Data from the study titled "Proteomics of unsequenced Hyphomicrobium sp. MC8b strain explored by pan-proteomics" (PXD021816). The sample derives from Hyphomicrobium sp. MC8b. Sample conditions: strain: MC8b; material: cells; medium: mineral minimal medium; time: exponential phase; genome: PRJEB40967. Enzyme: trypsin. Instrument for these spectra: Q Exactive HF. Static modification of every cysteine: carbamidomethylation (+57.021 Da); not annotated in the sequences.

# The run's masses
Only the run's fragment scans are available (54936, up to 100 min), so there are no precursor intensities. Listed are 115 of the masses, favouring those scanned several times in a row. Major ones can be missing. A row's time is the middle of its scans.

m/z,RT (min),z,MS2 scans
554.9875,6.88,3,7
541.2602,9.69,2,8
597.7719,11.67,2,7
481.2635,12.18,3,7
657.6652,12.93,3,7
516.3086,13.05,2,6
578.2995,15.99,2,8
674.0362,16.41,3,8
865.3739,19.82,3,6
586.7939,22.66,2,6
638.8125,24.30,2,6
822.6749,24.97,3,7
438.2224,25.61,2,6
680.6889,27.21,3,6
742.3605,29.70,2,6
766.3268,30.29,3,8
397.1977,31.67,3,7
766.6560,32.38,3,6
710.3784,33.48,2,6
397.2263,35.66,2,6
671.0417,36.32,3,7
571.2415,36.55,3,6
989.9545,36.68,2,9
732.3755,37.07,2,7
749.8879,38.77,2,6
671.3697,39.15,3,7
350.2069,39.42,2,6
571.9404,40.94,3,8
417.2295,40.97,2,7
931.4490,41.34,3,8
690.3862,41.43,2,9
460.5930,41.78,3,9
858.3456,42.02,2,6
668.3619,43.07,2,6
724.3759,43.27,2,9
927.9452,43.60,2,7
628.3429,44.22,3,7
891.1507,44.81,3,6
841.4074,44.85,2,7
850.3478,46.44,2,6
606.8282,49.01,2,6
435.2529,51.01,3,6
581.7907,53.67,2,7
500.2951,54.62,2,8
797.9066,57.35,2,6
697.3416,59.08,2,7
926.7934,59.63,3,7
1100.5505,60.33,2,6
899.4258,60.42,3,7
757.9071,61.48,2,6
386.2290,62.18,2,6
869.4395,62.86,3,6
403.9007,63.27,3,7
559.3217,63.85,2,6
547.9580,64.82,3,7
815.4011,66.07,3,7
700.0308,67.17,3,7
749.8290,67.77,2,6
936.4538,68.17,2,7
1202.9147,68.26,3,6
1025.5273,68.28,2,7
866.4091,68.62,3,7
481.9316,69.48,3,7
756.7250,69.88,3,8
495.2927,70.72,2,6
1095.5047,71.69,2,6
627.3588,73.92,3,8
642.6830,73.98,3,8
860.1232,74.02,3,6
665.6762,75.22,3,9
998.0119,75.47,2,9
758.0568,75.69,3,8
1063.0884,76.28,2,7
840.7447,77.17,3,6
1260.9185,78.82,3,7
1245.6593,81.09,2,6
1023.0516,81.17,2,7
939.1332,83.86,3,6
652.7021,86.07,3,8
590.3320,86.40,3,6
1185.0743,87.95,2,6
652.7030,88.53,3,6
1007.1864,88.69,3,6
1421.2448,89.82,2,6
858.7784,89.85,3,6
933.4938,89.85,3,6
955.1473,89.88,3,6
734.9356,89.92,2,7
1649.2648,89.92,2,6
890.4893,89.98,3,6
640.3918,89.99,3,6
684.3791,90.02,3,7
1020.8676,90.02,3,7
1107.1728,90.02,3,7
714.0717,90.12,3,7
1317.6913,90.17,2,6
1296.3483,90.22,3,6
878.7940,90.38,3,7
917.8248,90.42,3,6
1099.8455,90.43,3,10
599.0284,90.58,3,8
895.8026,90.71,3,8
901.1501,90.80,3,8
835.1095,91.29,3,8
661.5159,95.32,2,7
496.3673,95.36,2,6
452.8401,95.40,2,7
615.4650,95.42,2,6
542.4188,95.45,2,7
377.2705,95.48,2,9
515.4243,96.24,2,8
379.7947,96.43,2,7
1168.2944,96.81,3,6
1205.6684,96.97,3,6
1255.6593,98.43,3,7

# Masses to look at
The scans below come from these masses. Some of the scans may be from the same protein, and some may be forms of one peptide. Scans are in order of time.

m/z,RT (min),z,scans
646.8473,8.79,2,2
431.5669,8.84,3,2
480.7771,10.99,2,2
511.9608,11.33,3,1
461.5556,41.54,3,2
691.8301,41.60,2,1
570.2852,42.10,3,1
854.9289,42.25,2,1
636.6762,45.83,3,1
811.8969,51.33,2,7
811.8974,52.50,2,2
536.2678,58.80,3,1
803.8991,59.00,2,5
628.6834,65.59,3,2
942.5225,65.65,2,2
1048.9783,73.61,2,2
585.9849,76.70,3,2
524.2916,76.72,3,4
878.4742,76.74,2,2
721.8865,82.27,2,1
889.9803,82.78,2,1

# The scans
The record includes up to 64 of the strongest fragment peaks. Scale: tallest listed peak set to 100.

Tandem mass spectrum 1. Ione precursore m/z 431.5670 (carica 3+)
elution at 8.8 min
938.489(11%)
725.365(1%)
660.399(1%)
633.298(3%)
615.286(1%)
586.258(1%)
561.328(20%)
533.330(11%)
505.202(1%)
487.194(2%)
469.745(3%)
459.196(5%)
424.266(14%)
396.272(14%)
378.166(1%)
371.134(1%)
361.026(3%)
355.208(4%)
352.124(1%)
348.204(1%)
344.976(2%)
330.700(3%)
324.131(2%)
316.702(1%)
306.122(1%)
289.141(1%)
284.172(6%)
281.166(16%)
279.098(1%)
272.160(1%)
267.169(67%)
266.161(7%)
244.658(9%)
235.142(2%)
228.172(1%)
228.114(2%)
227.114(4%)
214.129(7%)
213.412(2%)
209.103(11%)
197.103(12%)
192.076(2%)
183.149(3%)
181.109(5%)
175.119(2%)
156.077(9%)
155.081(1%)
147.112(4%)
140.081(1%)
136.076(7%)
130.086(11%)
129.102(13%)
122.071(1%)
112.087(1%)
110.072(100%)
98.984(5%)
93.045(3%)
Identified fragments: {"110.072": "immonium H", "112.087": "immonium R-NH3", "129.102": "y1-H2O", "130.086": "y1-NH3", "136.076": "immonium Y", "147.112": "y1", "181.109": "internal AH-CO", "197.103": "b2-NH3", "209.103": "internal AH", "214.129": "b2", "266.161": "y2-H2O", "272.160": "b5-H2O(2+)", "279.098": "internal YD", "281.166": "b5(2+)", "284.172": "y2", "324.131": "internal DAH", "330.700": "b6(2+)", "348.204": "internal PLH", "355.208": "y3", "378.166": "internal VYD", "396.272": "a4", "424.266": "b4", "469.745": "b8(2+)", "487.194": "internal YDAH", "533.330": "a5", "561.328": "b5", "615.286": "y5-H2O", "633.298": "y5", "660.399": "b6", "725.365": "internal PLHVYD", "938.489": "b8"}
Matches:
- GRPLHVYDAHK: 0.99
Source protein: Phenylalanine--tRNA ligase beta subunit (pheT, N0AZK7, Hyphomicrobium denitrificans)

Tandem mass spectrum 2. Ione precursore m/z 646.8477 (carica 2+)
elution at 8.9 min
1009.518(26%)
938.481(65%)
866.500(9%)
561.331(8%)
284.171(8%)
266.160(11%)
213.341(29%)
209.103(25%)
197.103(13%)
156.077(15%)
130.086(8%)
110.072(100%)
The same neutral mass as scan 1, at another charge and at about the same time. Recurring here: scan 1's b5, b8 and y2.
Identified fragments: {"110.072": "immonium H", "130.086": "y1-NH3", "197.103": "b2-NH3", "209.103": "internal AH", "266.160": "y2-H2O", "284.171": "y2", "561.331": "b5", "938.481": "b8", "1009.518": "b9"}
Matches:
- GRPLHVYDAHK: 0.90
Source protein: Phenylalanine--tRNA ligase beta subunit (pheT, N0AZK7, Hyphomicrobium denitrificans)

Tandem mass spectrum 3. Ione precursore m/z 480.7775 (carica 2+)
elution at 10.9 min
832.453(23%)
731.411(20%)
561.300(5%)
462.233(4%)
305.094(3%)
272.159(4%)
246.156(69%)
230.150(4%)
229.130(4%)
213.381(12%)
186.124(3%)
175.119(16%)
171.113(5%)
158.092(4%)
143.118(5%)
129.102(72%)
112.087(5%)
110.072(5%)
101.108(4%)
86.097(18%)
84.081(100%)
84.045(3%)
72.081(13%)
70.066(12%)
Identified fragments: {"72.081": "immonium V", "84.081": "immonium K-NH3", "86.097": "immonium L/I", "101.108": "a1", "112.087": "immonium R-NH3", "143.118": "internal GL-CO", "158.092": "y1-NH3", "171.113": "internal GL", "175.119": "y1", "229.130": "y2-NH3", "230.150": "b2", "246.156": "y2", "272.159": "internal TGL", "462.233": "y4", "561.300": "y5", "731.411": "y7", "832.453": "y8"}
Matches:
- KTGLVTDAR: 0.99
Source protein: Phenylalanine--tRNA ligase beta subunit (pheT, N0AZK7, Hyphomicrobium denitrificans)

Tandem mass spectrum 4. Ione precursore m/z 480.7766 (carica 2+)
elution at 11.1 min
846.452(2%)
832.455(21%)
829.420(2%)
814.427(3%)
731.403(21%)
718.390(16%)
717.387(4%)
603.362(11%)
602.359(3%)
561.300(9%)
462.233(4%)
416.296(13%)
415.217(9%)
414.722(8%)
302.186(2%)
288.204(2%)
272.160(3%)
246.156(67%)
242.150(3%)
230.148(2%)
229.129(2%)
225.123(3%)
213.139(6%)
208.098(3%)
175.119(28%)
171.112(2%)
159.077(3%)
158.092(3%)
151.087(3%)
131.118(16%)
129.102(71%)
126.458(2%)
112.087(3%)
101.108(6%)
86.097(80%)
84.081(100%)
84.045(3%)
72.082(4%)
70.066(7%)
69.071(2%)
Same precursor as scan 3 and at about the same time. Recurring here: scan 3's b2, y1, y2, y4, y5, y7 and y8.
Identified fragments: {"72.082": "immonium V", "84.081": "immonium K-NH3", "86.097": "immonium L/I", "101.108": "a1", "112.087": "immonium R-NH3", "158.092": "y1-NH3", "159.077": "internal TG", "171.112": "internal GL", "175.119": "y1", "229.129": "y2-NH3", "230.148": "b2", "246.156": "y2", "272.160": "internal TGL", "462.233": "y4", "561.300": "y5", "731.403": "y7", "814.427": "y8-H2O", "832.455": "y8"}
Matches:
- KTGLVTDAR: 0.99
Source protein: Phenylalanine--tRNA ligase beta subunit (pheT, N0AZK7, Hyphomicrobium denitrificans)

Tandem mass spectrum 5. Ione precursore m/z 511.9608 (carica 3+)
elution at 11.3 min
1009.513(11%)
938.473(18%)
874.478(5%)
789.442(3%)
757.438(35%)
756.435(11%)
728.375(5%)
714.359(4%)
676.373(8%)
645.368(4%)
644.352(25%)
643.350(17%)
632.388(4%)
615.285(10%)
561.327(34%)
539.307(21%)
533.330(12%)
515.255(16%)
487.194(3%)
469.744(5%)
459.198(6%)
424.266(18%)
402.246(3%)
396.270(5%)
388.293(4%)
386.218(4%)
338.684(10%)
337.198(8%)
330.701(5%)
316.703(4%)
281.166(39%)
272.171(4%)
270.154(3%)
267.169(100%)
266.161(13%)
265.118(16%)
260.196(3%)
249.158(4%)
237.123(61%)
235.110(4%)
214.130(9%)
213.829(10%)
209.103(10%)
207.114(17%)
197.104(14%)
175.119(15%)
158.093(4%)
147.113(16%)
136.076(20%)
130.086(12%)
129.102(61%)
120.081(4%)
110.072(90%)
Compared with scan 2, this peptide measures about 241.18 Da heavier. The peaks in common include scan 2's b5, b8 and b9.
Identified fragments: {"110.072": "immonium H", "129.102": "y1-H2O", "130.086": "y1-NH3", "136.076": "immonium Y", "147.113": "y1", "197.104": "b2-NH3", "214.130": "b2", "260.196": "y2", "281.166": "b5(2+)", "330.701": "b6(2+)", "337.198": "internal AHK", "388.293": "y3", "396.270": "a4", "424.266": "b4", "469.744": "b8(2+)", "487.194": "internal YDAH", "533.330": "a5", "561.327": "b5", "874.478": "y7", "938.473": "b8", "1009.513": "b9"}
Matches:
- GRPLHVYDAHKLK: 0.99
Source protein: Phenylalanine--tRNA ligase beta subunit (pheT, N0AZK7, Hyphomicrobium denitrificans)

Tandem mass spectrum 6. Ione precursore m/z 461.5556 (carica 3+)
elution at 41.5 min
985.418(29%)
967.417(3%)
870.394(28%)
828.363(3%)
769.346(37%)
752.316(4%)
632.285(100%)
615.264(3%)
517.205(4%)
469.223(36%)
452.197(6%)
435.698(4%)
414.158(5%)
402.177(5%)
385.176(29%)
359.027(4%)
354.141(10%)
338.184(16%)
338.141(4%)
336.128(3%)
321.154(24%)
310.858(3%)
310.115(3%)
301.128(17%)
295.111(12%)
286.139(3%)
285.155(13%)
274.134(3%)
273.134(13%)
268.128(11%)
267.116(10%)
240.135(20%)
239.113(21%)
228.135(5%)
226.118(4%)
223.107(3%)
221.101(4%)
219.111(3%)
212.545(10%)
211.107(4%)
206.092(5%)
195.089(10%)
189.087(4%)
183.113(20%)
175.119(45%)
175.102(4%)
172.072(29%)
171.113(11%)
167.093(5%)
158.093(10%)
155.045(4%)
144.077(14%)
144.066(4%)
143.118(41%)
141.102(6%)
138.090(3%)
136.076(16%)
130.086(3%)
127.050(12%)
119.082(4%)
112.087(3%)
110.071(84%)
Identified fragments: {"110.071": "immonium H", "112.087": "immonium R-NH3", "136.076": "immonium Y", "143.118": "internal GL-CO", "144.077": "internal NG-CO", "158.093": "y1-NH3", "171.113": "internal GL", "172.072": "internal NG", "175.119": "y1", "211.107": "b2-NH3", "221.101": "internal TH-H2O", "228.135": "b2", "239.113": "internal TH", "267.116": "internal YM-CO", "268.128": "b3-NH3", "273.134": "internal HY-CO", "285.155": "b3", "286.139": "internal GLD", "295.111": "internal YM", "301.128": "internal HY", "321.154": "y2-NH3", "336.128": "internal DTH-H2O", "338.184": "y2", "354.141": "internal DTH", "385.176": "y5(2+)", "402.177": "internal THY", "435.698": "y6(2+)", "452.197": "y3-NH3", "469.223": "y3", "517.205": "internal DTHY", "615.264": "y4-NH3", "632.285": "y4", "752.316": "y5-NH3", "769.346": "y5", "870.394": "y6", "967.417": "y7-H2O", "985.418": "y7"}
Matches:
- INGLDTHYMYR: 0.99
Source protein: Beta-methylmalyl-CoA/L-malyl-CoA lyase (SAMN04488557_3113, A0A1I7NRV7, Hyphomicrobium facile)

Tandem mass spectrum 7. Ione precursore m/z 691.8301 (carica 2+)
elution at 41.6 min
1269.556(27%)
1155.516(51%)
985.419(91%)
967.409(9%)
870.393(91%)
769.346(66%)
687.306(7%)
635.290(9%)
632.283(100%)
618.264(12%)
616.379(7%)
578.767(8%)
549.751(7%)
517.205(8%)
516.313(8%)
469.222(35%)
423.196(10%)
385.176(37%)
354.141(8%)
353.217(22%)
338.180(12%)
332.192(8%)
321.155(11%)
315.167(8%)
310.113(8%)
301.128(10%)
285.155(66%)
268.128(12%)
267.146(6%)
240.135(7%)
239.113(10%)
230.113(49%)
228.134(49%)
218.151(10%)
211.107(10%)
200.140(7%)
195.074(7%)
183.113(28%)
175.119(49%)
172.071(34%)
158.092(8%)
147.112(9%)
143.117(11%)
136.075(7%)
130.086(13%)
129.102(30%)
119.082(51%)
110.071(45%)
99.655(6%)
The same neutral mass as scan 6, at another charge and at about the same time. Shared peaks include that scan's y1, y2, y3, y4, y5, y5(2+), y6 and y7.
Identified fragments: {"110.071": "immonium H", "136.075": "immonium Y", "158.092": "y1-NH3", "172.071": "internal NG", "175.119": "y1", "200.140": "a2", "211.107": "b2-NH3", "228.134": "b2", "239.113": "internal TH", "267.146": "b3-H2O", "268.128": "b3-NH3", "285.155": "b3", "301.128": "internal HY", "321.155": "y2-NH3", "338.180": "y2", "354.141": "internal DTH", "385.176": "y5(2+)", "469.222": "y3", "517.205": "internal DTHY", "549.751": "y8(2+)", "632.283": "y4", "635.290": "y10(2+)", "769.346": "y5", "870.393": "y6", "967.409": "y7-H2O", "985.419": "y7", "1155.516": "y9", "1269.556": "y10"}
Matches:
- INGLDTHYMYR: 0.99
Source protein: Beta-methylmalyl-CoA/L-malyl-CoA lyase (SAMN04488557_3113, A0A1I7NRV7, Hyphomicrobium facile)

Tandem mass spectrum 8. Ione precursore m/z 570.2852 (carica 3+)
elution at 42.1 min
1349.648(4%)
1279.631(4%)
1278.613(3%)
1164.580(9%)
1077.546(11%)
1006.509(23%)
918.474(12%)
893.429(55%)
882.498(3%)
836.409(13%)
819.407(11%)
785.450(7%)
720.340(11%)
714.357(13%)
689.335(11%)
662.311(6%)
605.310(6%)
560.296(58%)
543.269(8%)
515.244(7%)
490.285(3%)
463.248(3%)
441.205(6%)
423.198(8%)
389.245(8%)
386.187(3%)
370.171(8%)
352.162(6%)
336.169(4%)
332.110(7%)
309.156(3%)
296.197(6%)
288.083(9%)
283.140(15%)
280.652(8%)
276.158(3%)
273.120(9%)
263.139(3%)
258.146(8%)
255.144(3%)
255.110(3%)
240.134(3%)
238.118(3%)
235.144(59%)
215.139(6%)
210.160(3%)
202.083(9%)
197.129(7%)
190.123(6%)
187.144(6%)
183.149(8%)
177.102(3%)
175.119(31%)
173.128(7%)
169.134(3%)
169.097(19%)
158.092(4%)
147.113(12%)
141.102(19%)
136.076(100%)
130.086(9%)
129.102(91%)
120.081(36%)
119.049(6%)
Identified fragments: {"120.081": "immonium F", "136.076": "immonium Y", "141.102": "internal PA-CO", "158.092": "y1-NH3", "169.097": "internal PA", "169.134": "internal VP-CO", "175.119": "y1", "197.129": "internal VP", "202.083": "internal NS", "235.144": "a2", "255.110": "internal ANS-H2O", "263.139": "b2", "273.120": "internal ANS", "280.652": "y4(2+)", "283.140": "internal PAN", "336.169": "y5-H2O(2+)", "370.171": "internal PANS", "386.187": "internal PCK", "441.205": "internal PANSA", "463.248": "y3", "543.269": "y4-NH3", "560.296": "y4", "689.335": "y5", "836.409": "y6", "893.429": "y7", "1006.509": "y8", "1077.546": "y9", "1164.580": "y10", "1278.613": "y11", "1349.648": "y12"}
Matches:
- YVPANSALGFEPCKR: 0.99

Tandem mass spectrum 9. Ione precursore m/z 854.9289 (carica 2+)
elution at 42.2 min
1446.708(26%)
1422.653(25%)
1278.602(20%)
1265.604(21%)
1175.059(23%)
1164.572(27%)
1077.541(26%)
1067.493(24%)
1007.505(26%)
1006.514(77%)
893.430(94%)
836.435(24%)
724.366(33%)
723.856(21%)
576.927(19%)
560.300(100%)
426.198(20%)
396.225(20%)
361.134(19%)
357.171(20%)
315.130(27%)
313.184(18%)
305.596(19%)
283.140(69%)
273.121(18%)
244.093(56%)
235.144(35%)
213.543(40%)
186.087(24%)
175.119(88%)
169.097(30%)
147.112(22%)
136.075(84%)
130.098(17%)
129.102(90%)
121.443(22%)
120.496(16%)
Same neutral mass as scan 8, in a different charge state and at about the same time. Shared peaks include that scan's y1, y4, y7, y8, y9, y10 and y11.
Identified fragments: {"136.075": "immonium Y", "169.097": "internal PA", "175.119": "y1", "186.087": "internal AN", "235.144": "a2", "283.140": "internal PAN", "560.300": "y4", "723.856": "y13(2+)", "893.430": "y7", "1006.514": "y8", "1077.541": "y9", "1164.572": "y10", "1278.602": "y11", "1446.708": "y13"}
Matches:
- YVPANSALGFEPCKR: 0.99

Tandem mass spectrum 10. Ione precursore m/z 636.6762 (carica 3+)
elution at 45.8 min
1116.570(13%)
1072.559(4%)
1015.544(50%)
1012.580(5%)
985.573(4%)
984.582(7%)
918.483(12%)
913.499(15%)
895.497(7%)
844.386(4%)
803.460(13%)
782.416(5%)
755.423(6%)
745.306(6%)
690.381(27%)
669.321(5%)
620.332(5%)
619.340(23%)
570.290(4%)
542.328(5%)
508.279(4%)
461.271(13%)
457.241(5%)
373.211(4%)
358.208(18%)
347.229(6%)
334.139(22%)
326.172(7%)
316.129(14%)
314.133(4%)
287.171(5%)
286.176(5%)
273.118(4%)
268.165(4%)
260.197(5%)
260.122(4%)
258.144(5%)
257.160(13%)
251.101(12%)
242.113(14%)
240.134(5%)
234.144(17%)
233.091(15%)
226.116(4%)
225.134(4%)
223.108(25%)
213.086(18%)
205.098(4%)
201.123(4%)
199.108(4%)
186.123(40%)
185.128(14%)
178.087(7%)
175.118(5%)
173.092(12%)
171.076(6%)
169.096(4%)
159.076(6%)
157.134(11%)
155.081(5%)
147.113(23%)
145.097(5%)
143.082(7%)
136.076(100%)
Identified fragments: none
Matches: no confident match

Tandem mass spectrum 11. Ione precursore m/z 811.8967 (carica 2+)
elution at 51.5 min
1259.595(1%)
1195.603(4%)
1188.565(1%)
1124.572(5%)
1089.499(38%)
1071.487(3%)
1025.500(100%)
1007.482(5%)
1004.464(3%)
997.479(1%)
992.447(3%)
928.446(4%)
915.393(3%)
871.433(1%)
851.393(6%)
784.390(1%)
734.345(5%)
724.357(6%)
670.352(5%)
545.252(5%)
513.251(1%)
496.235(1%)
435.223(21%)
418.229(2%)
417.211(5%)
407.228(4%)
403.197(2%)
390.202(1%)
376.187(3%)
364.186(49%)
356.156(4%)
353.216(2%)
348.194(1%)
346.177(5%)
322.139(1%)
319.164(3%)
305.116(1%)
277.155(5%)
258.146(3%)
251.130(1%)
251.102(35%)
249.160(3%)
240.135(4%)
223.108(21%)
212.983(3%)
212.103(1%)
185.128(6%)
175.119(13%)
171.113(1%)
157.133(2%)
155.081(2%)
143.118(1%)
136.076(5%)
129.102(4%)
Identified fragments: {"136.076": "immonium Y", "143.118": "internal AV-CO", "155.081": "internal PG", "157.133": "internal LA-CO", "171.113": "internal AV", "175.119": "y1", "185.128": "internal LA", "212.103": "internal NP", "223.108": "a2", "249.160": "internal YL-CO", "251.102": "b2", "277.155": "internal YL", "346.177": "b3-H2O", "356.156": "internal PGSN", "364.186": "b3", "407.228": "a4", "417.211": "b4-H2O", "435.223": "b4", "513.251": "y10-CH4SO(2+)", "545.252": "y10(2+)", "670.352": "b7-H2O", "734.345": "y6", "784.390": "y7-CH4SO", "871.433": "b9-H2O", "928.446": "y9-CH4SO", "992.447": "y9", "1025.500": "y10-CH4SO", "1071.487": "y10-H2O", "1089.499": "y10", "1124.572": "y11-CH4SO", "1188.565": "y11", "1195.603": "y12-CH4SO", "1259.595": "y12"}
Matches:
- SYLAVPGSNPSM(ox)IDR: 0.99
Source protein: a variant or close relative of Beta-methylmalyl-CoA/L-malyl-CoA lyase (SAMN04488557_3113, A0A1I7NRV7, Hyphomicrobium facile)

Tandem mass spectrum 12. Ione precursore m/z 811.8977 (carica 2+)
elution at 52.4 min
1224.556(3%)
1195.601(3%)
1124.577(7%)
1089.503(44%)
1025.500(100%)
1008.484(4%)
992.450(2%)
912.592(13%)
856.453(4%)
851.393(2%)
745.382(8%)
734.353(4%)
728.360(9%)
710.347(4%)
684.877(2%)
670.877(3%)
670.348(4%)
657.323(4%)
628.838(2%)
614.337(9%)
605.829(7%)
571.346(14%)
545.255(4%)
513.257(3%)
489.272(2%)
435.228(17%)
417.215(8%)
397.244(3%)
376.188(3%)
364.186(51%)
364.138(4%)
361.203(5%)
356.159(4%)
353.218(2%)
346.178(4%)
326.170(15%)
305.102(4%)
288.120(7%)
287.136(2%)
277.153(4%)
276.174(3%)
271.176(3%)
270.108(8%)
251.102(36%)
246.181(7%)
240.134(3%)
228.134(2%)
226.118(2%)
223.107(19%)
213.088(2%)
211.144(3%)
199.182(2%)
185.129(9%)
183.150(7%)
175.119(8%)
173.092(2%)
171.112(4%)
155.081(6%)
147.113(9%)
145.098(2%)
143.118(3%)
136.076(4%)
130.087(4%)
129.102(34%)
Same precursor as scan 11. Shared peaks include that scan's b2, b3, b4, y1, y6, y9, y10 and y10(2+).
Identified fragments: {"136.076": "immonium Y", "175.119": "y1", "223.107": "a2", "251.102": "b2", "346.178": "b3-H2O", "356.159": "internal PGSN", "364.186": "b3", "417.215": "b4-H2O", "435.228": "b4", "513.257": "y10-CH4SO(2+)", "545.255": "y10(2+)", "734.353": "y6", "992.450": "y9", "1025.500": "y10-CH4SO", "1089.503": "y10", "1124.577": "y11-CH4SO"}
Matches:
- SYLAVPGSNPSM(ox)IDR: 0.70
- something else: 0.30
Source protein: a variant or close relative of Beta-methylmalyl-CoA/L-malyl-CoA lyase (SAMN04488557_3113, A0A1I7NRV7, Hyphomicrobium facile), if the peptide is right

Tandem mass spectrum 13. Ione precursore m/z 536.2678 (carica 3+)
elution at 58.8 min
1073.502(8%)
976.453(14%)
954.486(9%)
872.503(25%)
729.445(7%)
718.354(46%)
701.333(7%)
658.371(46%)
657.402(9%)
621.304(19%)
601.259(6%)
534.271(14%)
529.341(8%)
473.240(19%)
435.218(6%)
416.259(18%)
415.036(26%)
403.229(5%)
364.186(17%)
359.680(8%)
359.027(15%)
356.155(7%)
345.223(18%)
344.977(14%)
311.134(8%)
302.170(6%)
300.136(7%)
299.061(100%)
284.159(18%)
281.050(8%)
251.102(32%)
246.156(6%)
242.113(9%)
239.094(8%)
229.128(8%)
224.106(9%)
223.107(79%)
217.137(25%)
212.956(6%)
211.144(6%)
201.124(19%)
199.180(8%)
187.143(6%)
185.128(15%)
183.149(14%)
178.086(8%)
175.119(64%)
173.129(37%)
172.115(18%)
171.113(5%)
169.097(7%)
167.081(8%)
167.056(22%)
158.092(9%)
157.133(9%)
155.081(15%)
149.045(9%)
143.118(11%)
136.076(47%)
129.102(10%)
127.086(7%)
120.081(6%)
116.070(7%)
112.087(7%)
Compared with scan 11, the neutral mass is about 16.00 Da lighter. The peaks in common include scan 11's b2, b3, b4 and y1. Shifted by that mass: that scan's y6 to 718.354, y9 to 976.453, y10 to 1073.502.
Identified fragments: {"112.087": "immonium R-NH3", "136.076": "immonium Y", "158.092": "y1-NH3", "175.119": "y1", "223.107": "a2", "242.113": "internal PGS", "251.102": "b2", "356.155": "internal PGSN", "359.680": "y6(2+)", "364.186": "b3", "403.229": "y3", "435.218": "b4", "534.271": "y4", "621.304": "y5", "701.333": "y6-NH3", "718.354": "y6", "976.453": "y9", "1073.502": "y10"}
Matches:
- SYLAVPGSNPSMIDR: 0.99
Source protein: a variant or close relative of Beta-methylmalyl-CoA/L-malyl-CoA lyase (SAMN04488557_3113, A0A1I7NRV7, Hyphomicrobium facile)

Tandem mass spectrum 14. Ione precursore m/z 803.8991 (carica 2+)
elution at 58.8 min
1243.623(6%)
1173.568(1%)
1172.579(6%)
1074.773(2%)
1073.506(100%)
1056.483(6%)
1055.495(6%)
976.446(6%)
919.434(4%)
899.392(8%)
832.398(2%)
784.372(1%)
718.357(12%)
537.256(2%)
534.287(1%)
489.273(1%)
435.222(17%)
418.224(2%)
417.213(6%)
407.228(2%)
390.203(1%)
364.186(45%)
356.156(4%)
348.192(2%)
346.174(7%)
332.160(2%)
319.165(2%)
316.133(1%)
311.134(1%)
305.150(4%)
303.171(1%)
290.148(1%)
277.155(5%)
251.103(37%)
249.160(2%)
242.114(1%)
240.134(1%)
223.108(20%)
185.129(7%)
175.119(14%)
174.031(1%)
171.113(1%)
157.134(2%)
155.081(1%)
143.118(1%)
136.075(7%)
Same neutral mass as scan 13, in a different charge state and at about the same time. Shared peaks include that scan's b2, b3, b4, y1, y6 and y9.
Identified fragments: {"136.075": "immonium Y", "143.118": "internal AV-CO", "155.081": "internal PG", "157.134": "internal LA-CO", "171.113": "internal AV", "175.119": "y1", "185.129": "internal LA", "223.108": "a2", "242.114": "internal PGS", "249.160": "internal YL-CO", "251.103": "b2", "277.155": "internal YL", "290.148": "y2", "316.133": "internal PSM", "346.174": "b3-H2O", "348.192": "internal YLA", "356.156": "internal PGSN", "364.186": "b3", "407.228": "a4", "417.213": "b4-H2O", "435.222": "b4", "534.287": "b5", "537.256": "y10(2+)", "718.357": "y6", "832.398": "y7", "919.434": "y8", "976.446": "y9", "1055.495": "y10-H2O", "1056.483": "b11-NH3", "1073.506": "b11", "1172.579": "y11", "1243.623": "y12"}
Matches:
- SYLAVPGSNPSMIDR: 0.99
Source protein: a variant or close relative of Beta-methylmalyl-CoA/L-malyl-CoA lyase (SAMN04488557_3113, A0A1I7NRV7, Hyphomicrobium facile)

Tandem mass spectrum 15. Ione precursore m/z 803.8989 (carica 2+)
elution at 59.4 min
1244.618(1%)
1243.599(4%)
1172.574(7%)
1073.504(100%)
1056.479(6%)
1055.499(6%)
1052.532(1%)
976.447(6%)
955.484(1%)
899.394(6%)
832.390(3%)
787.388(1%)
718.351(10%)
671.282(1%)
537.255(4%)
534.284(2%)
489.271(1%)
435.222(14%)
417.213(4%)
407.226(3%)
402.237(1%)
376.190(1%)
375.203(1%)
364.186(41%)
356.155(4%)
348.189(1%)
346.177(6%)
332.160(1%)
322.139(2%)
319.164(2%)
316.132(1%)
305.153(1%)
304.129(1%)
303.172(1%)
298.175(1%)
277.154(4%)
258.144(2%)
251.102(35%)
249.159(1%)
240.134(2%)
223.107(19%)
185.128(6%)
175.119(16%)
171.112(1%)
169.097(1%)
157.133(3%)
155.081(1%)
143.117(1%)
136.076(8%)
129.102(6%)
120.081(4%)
Same precursor as scan 14. Recurring here: that scan's b5, y1, y6, y7, y9, y10(2+), y11 and y12.
Identified fragments: {"136.076": "immonium Y", "143.117": "internal AV-CO", "155.081": "internal PG", "157.133": "internal LA-CO", "171.112": "internal AV", "175.119": "y1", "185.128": "internal LA", "223.107": "a2", "249.159": "internal YL-CO", "251.102": "b2", "277.154": "internal YL", "316.132": "internal PSM", "332.160": "internal SMI", "346.177": "b3-H2O", "348.189": "internal YLA", "356.155": "internal PGSN", "364.186": "b3", "407.226": "a4", "417.213": "b4-H2O", "435.222": "b4", "534.284": "b5", "537.255": "y10(2+)", "718.351": "y6", "832.390": "y7", "976.447": "y9", "1055.499": "b11-H2O", "1056.479": "y10-NH3", "1073.504": "y10", "1172.574": "y11", "1243.599": "y12"}
Matches:
- SYLAVPGSNPSMIDR: 0.99
Source protein: a variant or close relative of Beta-methylmalyl-CoA/L-malyl-CoA lyase (SAMN04488557_3113, A0A1I7NRV7, Hyphomicrobium facile)

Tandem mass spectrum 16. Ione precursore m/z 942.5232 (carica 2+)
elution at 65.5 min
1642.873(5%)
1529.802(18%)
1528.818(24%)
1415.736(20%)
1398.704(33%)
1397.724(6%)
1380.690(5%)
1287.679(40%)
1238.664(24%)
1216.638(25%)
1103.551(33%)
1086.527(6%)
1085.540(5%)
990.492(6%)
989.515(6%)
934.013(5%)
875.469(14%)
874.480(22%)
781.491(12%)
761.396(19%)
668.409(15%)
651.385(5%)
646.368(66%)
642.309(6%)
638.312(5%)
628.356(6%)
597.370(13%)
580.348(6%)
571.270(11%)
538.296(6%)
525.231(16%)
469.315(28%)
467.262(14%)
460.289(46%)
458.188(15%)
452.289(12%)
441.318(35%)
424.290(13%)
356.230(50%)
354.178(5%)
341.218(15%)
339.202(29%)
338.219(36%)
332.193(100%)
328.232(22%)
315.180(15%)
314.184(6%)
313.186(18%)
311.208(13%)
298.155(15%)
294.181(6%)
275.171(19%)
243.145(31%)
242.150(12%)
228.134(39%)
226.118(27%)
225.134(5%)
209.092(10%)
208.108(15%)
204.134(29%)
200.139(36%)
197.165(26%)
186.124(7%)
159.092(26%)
Identified fragments: {"159.092": "immonium W", "186.124": "y2-H2O", "200.139": "internal NI-CO", "204.134": "y2", "225.134": "b2-H2O", "226.118": "b2-NH3", "228.134": "internal NI", "242.150": "internal IQ", "243.145": "b2", "275.171": "y3", "313.186": "internal IQA", "314.184": "y4-H2O", "315.180": "internal WK", "328.232": "a3", "332.193": "y4", "338.219": "b3-H2O", "339.202": "b3-NH3", "341.218": "internal NII", "356.230": "b3", "441.318": "a4", "452.289": "b4-NH3", "458.188": "internal NDLD", "460.289": "y5", "469.315": "b4", "580.348": "b5-NH3", "597.370": "b5", "646.368": "y6", "651.385": "b6-NH3", "668.409": "b6", "761.396": "y7", "781.491": "b7", "874.480": "y8", "934.013": "precursor-NH3(2+)", "989.515": "y9", "1085.540": "y10-H2O", "1086.527": "y10-NH3", "1103.551": "y10", "1216.638": "y11", "1238.664": "b11", "1287.679": "y12", "1397.724": "y13-H2O", "1398.704": "y13-NH3", "1415.736": "y13", "1528.818": "y14"}
Matches:
- KNIIQALNDLDWKGAGK: 0.99
Source protein: a variant or close relative of Beta-methylmalyl-CoA/L-malyl-CoA lyase (SAMN04488557_3113, A0A1I7NRV7, Hyphomicrobium facile)

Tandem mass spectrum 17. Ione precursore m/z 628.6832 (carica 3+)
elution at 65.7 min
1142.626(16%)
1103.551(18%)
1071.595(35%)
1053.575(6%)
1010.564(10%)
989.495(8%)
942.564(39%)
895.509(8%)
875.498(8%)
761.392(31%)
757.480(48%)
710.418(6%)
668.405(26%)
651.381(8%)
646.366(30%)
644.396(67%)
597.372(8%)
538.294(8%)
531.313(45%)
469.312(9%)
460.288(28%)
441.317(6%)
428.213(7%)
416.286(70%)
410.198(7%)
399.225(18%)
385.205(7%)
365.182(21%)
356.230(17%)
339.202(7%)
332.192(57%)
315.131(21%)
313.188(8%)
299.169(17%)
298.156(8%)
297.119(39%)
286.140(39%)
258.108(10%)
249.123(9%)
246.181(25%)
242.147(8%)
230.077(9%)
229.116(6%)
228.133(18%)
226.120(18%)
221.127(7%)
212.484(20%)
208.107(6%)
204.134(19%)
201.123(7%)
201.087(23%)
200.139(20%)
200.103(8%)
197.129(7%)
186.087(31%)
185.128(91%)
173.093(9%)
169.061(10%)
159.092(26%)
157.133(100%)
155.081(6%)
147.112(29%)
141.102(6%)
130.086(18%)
The same neutral mass as scan 16, at another charge and at about the same time. Shared peaks include that scan's b6, y2, y4, y5, y6, y7, y9 and y10.
Identified fragments: {"130.086": "y1-NH3", "147.112": "y1", "159.092": "immonium W", "186.087": "internal GAG", "204.134": "y2", "226.120": "b2-NH3", "299.169": "internal ALN", "313.188": "internal IQA", "332.192": "y4", "339.202": "b3-NH3", "356.230": "b3", "441.317": "a4", "460.288": "y5", "469.312": "b4", "597.372": "b5", "646.366": "y6", "651.381": "b6-NH3", "668.405": "b6", "761.392": "y7", "989.495": "y9", "1010.564": "b9", "1103.551": "y10"}
Matches:
- KNIIQALNDLDWKGAGK: 0.99
Source protein: a variant or close relative of Beta-methylmalyl-CoA/L-malyl-CoA lyase (SAMN04488557_3113, A0A1I7NRV7, Hyphomicrobium facile)
Apparently also in the isolation window: LAEGQIIDGLVK (2+), giving b2 185.128, y2 246.181, y4 416.286, y5 531.313, y6 644.396, y7 757.480, y9 942.564, y10 1071.595

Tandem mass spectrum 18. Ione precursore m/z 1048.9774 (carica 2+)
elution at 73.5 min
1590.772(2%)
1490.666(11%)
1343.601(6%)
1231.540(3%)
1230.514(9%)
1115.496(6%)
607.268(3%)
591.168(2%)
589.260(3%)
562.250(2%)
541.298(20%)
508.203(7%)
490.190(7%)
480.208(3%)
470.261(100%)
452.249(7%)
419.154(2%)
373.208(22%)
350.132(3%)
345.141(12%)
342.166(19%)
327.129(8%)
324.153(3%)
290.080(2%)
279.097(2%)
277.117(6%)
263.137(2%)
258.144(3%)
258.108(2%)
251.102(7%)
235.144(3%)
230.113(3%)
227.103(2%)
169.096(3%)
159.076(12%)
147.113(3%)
Identified fragments: {"147.113": "y1", "159.076": "b2", "169.096": "internal AP", "227.103": "internal PE", "230.113": "b3", "235.144": "internal YV-CO", "251.102": "internal DY-CO", "258.108": "internal AAD", "258.144": "y2-H2O", "263.137": "internal YV", "279.097": "internal DY", "290.080": "internal CE", "324.153": "internal PPE", "327.129": "b4-H2O", "345.141": "b4", "350.132": "internal ADY", "373.208": "y3", "452.249": "y4-H2O", "470.261": "y4", "480.208": "a5", "490.190": "b5-H2O", "508.203": "b5", "541.298": "y5", "589.260": "b6-H2O", "607.268": "b6", "1115.496": "y10", "1343.601": "y12"}
Matches:
- SAADYVFLDCEDAVAPPEK: 0.99
Source protein: Beta-methylmalyl-CoA/L-malyl-CoA lyase (SAMN04488557_3113, A0A1I7NRV7, Hyphomicrobium facile)

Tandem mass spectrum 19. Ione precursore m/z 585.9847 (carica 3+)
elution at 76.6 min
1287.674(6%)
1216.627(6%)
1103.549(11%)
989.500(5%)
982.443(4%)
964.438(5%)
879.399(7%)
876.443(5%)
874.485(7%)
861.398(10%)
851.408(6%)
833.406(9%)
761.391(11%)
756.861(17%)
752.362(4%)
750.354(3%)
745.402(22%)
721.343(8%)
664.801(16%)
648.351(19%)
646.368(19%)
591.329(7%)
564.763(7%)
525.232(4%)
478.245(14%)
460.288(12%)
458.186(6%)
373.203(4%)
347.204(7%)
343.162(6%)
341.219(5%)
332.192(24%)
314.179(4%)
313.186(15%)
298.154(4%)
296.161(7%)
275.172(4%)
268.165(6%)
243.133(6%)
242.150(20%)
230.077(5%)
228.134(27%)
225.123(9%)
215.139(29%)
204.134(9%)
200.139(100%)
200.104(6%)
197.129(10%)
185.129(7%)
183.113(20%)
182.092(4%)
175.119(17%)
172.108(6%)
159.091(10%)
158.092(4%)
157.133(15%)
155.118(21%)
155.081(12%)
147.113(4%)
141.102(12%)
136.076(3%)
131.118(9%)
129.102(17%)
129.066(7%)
Relative to scan 17, this peptide measures about 128.10 Da lighter. The peaks in common include scan 17's y1, y2, y4, y5, y6, y7, y9 and y10. Moved by the same mass: that scan's b3 to 228.134 (b2 here), b4 to 341.219 (b3 here).
Identified fragments: {"129.102": "y1-H2O", "147.113": "y1", "159.091": "immonium W", "200.139": "a2", "204.134": "y2", "228.134": "b2", "275.172": "y3", "313.186": "internal IQA", "332.192": "y4", "341.219": "b3", "343.162": "internal LND", "458.186": "internal NDLD", "460.288": "y5", "646.368": "y6", "761.391": "y7", "874.485": "y8", "989.500": "y9", "1103.549": "y10", "1216.627": "y11", "1287.674": "y12"}
Matches:
- NIIQALNDLDWKGAGK: 0.99
Source protein: a variant or close relative of Beta-methylmalyl-CoA/L-malyl-CoA lyase (SAMN04488557_3113, A0A1I7NRV7, Hyphomicrobium facile)

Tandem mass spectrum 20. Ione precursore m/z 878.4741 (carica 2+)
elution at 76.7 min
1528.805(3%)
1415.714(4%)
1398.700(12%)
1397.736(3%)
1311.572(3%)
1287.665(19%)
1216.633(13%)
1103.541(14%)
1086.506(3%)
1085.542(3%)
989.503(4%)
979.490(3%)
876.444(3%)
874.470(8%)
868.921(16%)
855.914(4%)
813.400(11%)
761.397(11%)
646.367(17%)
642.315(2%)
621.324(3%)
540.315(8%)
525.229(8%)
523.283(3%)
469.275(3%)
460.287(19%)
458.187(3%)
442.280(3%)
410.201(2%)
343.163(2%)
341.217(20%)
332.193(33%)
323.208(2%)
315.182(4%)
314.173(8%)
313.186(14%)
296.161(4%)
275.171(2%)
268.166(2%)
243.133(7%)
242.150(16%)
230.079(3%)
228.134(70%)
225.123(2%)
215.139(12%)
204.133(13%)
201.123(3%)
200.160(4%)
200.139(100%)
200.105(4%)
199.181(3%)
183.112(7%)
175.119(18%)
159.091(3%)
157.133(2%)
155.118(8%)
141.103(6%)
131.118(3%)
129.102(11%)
The same neutral mass as scan 19, at another charge and at about the same time. The peaks in common include that scan's y5, y6, y7, y8, y9, y10, y11 and y12.
Identified fragments: {"129.102": "y1-H2O", "159.091": "immonium W", "200.139": "a2", "204.133": "y2", "228.134": "b2", "242.150": "internal IQ", "275.171": "y3", "313.186": "internal IQA", "315.182": "internal WK", "323.208": "b3-H2O", "332.193": "y4", "341.217": "b3", "343.163": "internal LND", "458.187": "internal NDLD", "460.287": "y5", "469.275": "b4", "523.283": "b5-NH3", "540.315": "b5", "646.367": "y6", "761.397": "y7", "874.470": "y8", "989.503": "y9", "1085.542": "y10-H2O", "1086.506": "y10-NH3", "1103.541": "y10", "1216.633": "y11", "1287.665": "y12", "1398.700": "y13-NH3", "1415.714": "y13", "1528.805": "y14"}
Matches:
- NIIQALNDLDWKGAGK: 0.99
Source protein: a variant or close relative of Beta-methylmalyl-CoA/L-malyl-CoA lyase (SAMN04488557_3113, A0A1I7NRV7, Hyphomicrobium facile)

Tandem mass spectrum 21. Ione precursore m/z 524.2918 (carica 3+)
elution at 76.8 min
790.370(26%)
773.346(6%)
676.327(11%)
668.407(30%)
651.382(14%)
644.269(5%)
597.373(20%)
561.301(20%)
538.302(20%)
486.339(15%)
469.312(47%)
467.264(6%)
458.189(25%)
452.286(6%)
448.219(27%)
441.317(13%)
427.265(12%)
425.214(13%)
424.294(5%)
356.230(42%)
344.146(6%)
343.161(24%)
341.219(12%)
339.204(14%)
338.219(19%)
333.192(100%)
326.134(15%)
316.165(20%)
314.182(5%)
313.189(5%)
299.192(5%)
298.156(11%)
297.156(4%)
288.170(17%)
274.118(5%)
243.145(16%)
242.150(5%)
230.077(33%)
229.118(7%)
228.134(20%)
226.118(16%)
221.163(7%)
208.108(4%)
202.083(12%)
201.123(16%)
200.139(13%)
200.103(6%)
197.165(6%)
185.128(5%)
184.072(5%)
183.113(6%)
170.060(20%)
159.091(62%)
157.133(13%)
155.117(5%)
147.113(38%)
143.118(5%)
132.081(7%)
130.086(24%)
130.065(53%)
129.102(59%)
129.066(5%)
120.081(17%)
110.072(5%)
Compared with scan 17, the neutral mass is about 313.17 Da lighter. Shared peaks include scan 17's b3, b4, b5, b6 and y1. Shifted by that mass: scan 17's y6 to 333.192 (y2 here), y7 to 448.219 (y3 here), y9 to 676.327 (y5 here), y10 to 790.370 (y6 here).
Identified fragments: {"129.102": "y1-H2O", "130.086": "y1-NH3", "147.113": "y1", "157.133": "internal AL-CO", "159.091": "immonium W", "185.128": "internal AL", "200.103": "internal QA", "200.139": "internal NI-CO", "201.123": "internal DL-CO", "202.083": "internal ND-CO", "226.118": "b2-NH3", "228.134": "internal NI", "229.118": "internal DL", "230.077": "internal ND", "242.150": "internal IQ", "243.145": "b2", "299.192": "b5(2+)", "313.189": "internal IQA", "316.165": "y2-NH3", "333.192": "y2", "338.219": "b3-H2O", "339.204": "b3-NH3", "341.219": "internal NII", "343.161": "internal LND", "344.146": "internal DLD", "356.230": "b3", "441.317": "a4", "448.219": "y3", "452.286": "b4-NH3", "458.189": "internal NDLD", "469.312": "b4", "561.301": "y4", "597.373": "b5", "651.382": "b6-NH3", "668.407": "b6", "676.327": "y5", "773.346": "y6-NH3", "790.370": "y6"}
Matches:
- KNIIQALNDLDWK: 0.99
Source protein: Beta-methylmalyl-CoA/L-malyl-CoA lyase (SAMN04488557_3113, A0A1I7NRV7, Hyphomicrobium facile)

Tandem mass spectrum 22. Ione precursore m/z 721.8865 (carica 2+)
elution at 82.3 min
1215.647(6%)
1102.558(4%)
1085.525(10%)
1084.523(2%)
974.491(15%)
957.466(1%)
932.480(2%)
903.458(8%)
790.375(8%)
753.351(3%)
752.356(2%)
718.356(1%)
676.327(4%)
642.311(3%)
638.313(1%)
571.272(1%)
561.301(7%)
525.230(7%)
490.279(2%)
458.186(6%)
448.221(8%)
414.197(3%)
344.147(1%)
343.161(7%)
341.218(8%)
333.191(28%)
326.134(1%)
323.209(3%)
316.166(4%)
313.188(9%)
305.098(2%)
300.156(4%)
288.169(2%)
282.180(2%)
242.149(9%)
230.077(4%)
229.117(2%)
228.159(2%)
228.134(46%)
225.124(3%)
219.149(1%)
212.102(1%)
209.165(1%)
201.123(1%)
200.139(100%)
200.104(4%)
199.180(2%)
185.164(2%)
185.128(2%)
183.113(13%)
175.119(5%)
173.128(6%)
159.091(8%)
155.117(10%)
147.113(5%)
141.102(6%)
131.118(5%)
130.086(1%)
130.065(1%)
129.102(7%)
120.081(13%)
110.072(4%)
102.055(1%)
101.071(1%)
Compared with scan 21, the neutral mass is about 128.10 Da lighter. The peaks in common include that scan's y1, y2, y3, y4, y5 and y6. Moved by the same mass: scan 21's b3 to 228.134 (b2 here), b4 to 341.218 (b3 here).
Identified fragments: {"101.071": "immonium Q", "129.102": "y1-H2O", "130.086": "y1-NH3", "147.113": "y1", "159.091": "immonium W", "185.128": "internal AL", "200.104": "internal QA", "200.139": "a2", "201.123": "internal DL-CO", "228.134": "b2", "229.117": "internal DL", "230.077": "internal ND", "242.149": "internal IQ", "313.188": "internal IQA", "316.166": "y2-NH3", "323.209": "b3-H2O", "333.191": "y2", "341.218": "b3", "343.161": "internal LND", "344.147": "internal DLD", "414.197": "internal ALND", "448.221": "y3", "458.186": "internal NDLD", "561.301": "y4", "676.327": "y5", "790.375": "y6", "903.458": "y7", "957.466": "y8-NH3", "974.491": "y8", "1084.523": "y9-H2O", "1085.525": "y9-NH3", "1102.558": "y9", "1215.647": "y10"}
Matches:
- NIIQALNDLDWK: 0.99
Source protein: Beta-methylmalyl-CoA/L-malyl-CoA lyase (SAMN04488557_3113, A0A1I7NRV7, Hyphomicrobium facile)

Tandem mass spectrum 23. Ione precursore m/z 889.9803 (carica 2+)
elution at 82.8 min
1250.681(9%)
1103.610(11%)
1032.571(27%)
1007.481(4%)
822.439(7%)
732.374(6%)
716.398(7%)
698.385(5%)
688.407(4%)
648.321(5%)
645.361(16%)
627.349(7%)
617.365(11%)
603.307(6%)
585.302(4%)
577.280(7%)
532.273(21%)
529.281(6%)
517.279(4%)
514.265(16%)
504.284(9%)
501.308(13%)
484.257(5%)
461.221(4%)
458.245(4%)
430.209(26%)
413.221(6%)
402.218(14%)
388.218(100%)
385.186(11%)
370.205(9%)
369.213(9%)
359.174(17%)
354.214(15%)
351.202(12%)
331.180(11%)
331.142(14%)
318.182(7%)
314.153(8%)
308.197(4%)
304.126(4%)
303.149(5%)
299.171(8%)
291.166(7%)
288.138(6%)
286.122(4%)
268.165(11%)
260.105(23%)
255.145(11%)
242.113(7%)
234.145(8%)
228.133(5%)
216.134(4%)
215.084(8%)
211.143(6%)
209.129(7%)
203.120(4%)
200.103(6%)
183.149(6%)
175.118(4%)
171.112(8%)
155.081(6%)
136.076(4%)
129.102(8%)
Identified fragments: {"129.102": "y1-H2O", "136.076": "immonium Y", "155.081": "internal PG", "171.112": "internal VA", "183.149": "internal PL-CO", "211.143": "internal PL", "216.134": "y2-H2O", "234.145": "y2", "242.113": "internal PGS", "260.105": "b3", "268.165": "internal PLG", "288.138": "internal GMV", "291.166": "y3", "318.182": "internal AVF", "331.180": "a4", "359.174": "b4", "369.213": "internal PLGT", "370.205": "y4-H2O", "388.218": "y4", "402.218": "a5", "430.209": "b5", "501.308": "y5", "529.281": "b6", "532.273": "internal PLGTY", "645.361": "internal PLGTYI", "822.439": "y8", "1032.571": "y10", "1103.610": "y11", "1250.681": "y12"}
Matches:
- AGMVAVFAPLGTYIPGSK: 0.99
Source protein: Phenylalanine--tRNA ligase beta subunit (pheT, N0AZK7, Hyphomicrobium denitrificans)

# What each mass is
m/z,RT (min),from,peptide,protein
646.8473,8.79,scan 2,GRPLHVYDAHK,pheT
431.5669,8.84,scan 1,GRPLHVYDAHK,pheT
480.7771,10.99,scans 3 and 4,KTGLVTDAR,pheT
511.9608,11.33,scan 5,GRPLHVYDAHKLK,pheT
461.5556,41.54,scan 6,INGLDTHYMYR,Beta-methylmalyl-CoA/L-malyl-CoA lyase (A0A1I7NRV7)
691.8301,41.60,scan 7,INGLDTHYMYR,Beta-methylmalyl-CoA/L-malyl-CoA lyase (A0A1I7NRV7)
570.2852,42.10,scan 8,YVPANSALGFEPCKR,-
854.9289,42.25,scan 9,YVPANSALGFEPCKR,-
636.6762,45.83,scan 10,unlabelled,-
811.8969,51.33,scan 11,SYLAVPGSNPSM(ox)IDR,a variant or close relative of Beta-methylmalyl-CoA/L-malyl-CoA lyase (A0A1I7NRV7)
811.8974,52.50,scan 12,SYLAVPGSNPSM(ox)IDR (uncertain),"a variant or close relative of Beta-methylmalyl-CoA/L-malyl-CoA lyase (A0A1I7NRV7), if the peptide is right"
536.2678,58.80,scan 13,SYLAVPGSNPSMIDR,a variant or close relative of Beta-methylmalyl-CoA/L-malyl-CoA lyase (A0A1I7NRV7)
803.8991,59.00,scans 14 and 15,SYLAVPGSNPSMIDR,a variant or close relative of Beta-methylmalyl-CoA/L-malyl-CoA lyase (A0A1I7NRV7)
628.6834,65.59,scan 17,KNIIQALNDLDWKGAGK,a variant or close relative of Beta-methylmalyl-CoA/L-malyl-CoA lyase (A0A1I7NRV7)
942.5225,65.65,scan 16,KNIIQALNDLDWKGAGK,a variant or close relative of Beta-methylmalyl-CoA/L-malyl-CoA lyase (A0A1I7NRV7)
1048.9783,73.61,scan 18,SAADYVFLDCEDAVAPPEK,Beta-methylmalyl-CoA/L-malyl-CoA lyase (A0A1I7NRV7)
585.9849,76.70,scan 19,NIIQALNDLDWKGAGK,a variant or close relative of Beta-methylmalyl-CoA/L-malyl-CoA lyase (A0A1I7NRV7)
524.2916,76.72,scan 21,KNIIQALNDLDWK,Beta-methylmalyl-CoA/L-malyl-CoA lyase (A0A1I7NRV7)
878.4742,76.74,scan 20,NIIQALNDLDWKGAGK,a variant or close relative of Beta-methylmalyl-CoA/L-malyl-CoA lyase (A0A1I7NRV7)
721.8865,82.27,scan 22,NIIQALNDLDWK,Beta-methylmalyl-CoA/L-malyl-CoA lyase (A0A1I7NRV7)
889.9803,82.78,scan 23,AGMVAVFAPLGTYIPGSK,pheT

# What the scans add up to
- Scans 1, 2, 3, 4, 5 and 23: 4 peptides of Phenylalanine--tRNA ligase beta subunit (pheT, N0AZK7, Hyphomicrobium denitrificans). These scans cover residues 87-104, 269-281 and 357-365 of its 810 residues.
- Scans 6, 7, 11, 13, 14, 15, 16, 17, 18, 19, 20, 21 and 22: 7 peptides of Beta-methylmalyl-CoA/L-malyl-CoA lyase (SAMN04488557_3113, A0A1I7NRV7, Hyphomicrobium facile) or of its close relatives. Scan 12 may belong here too.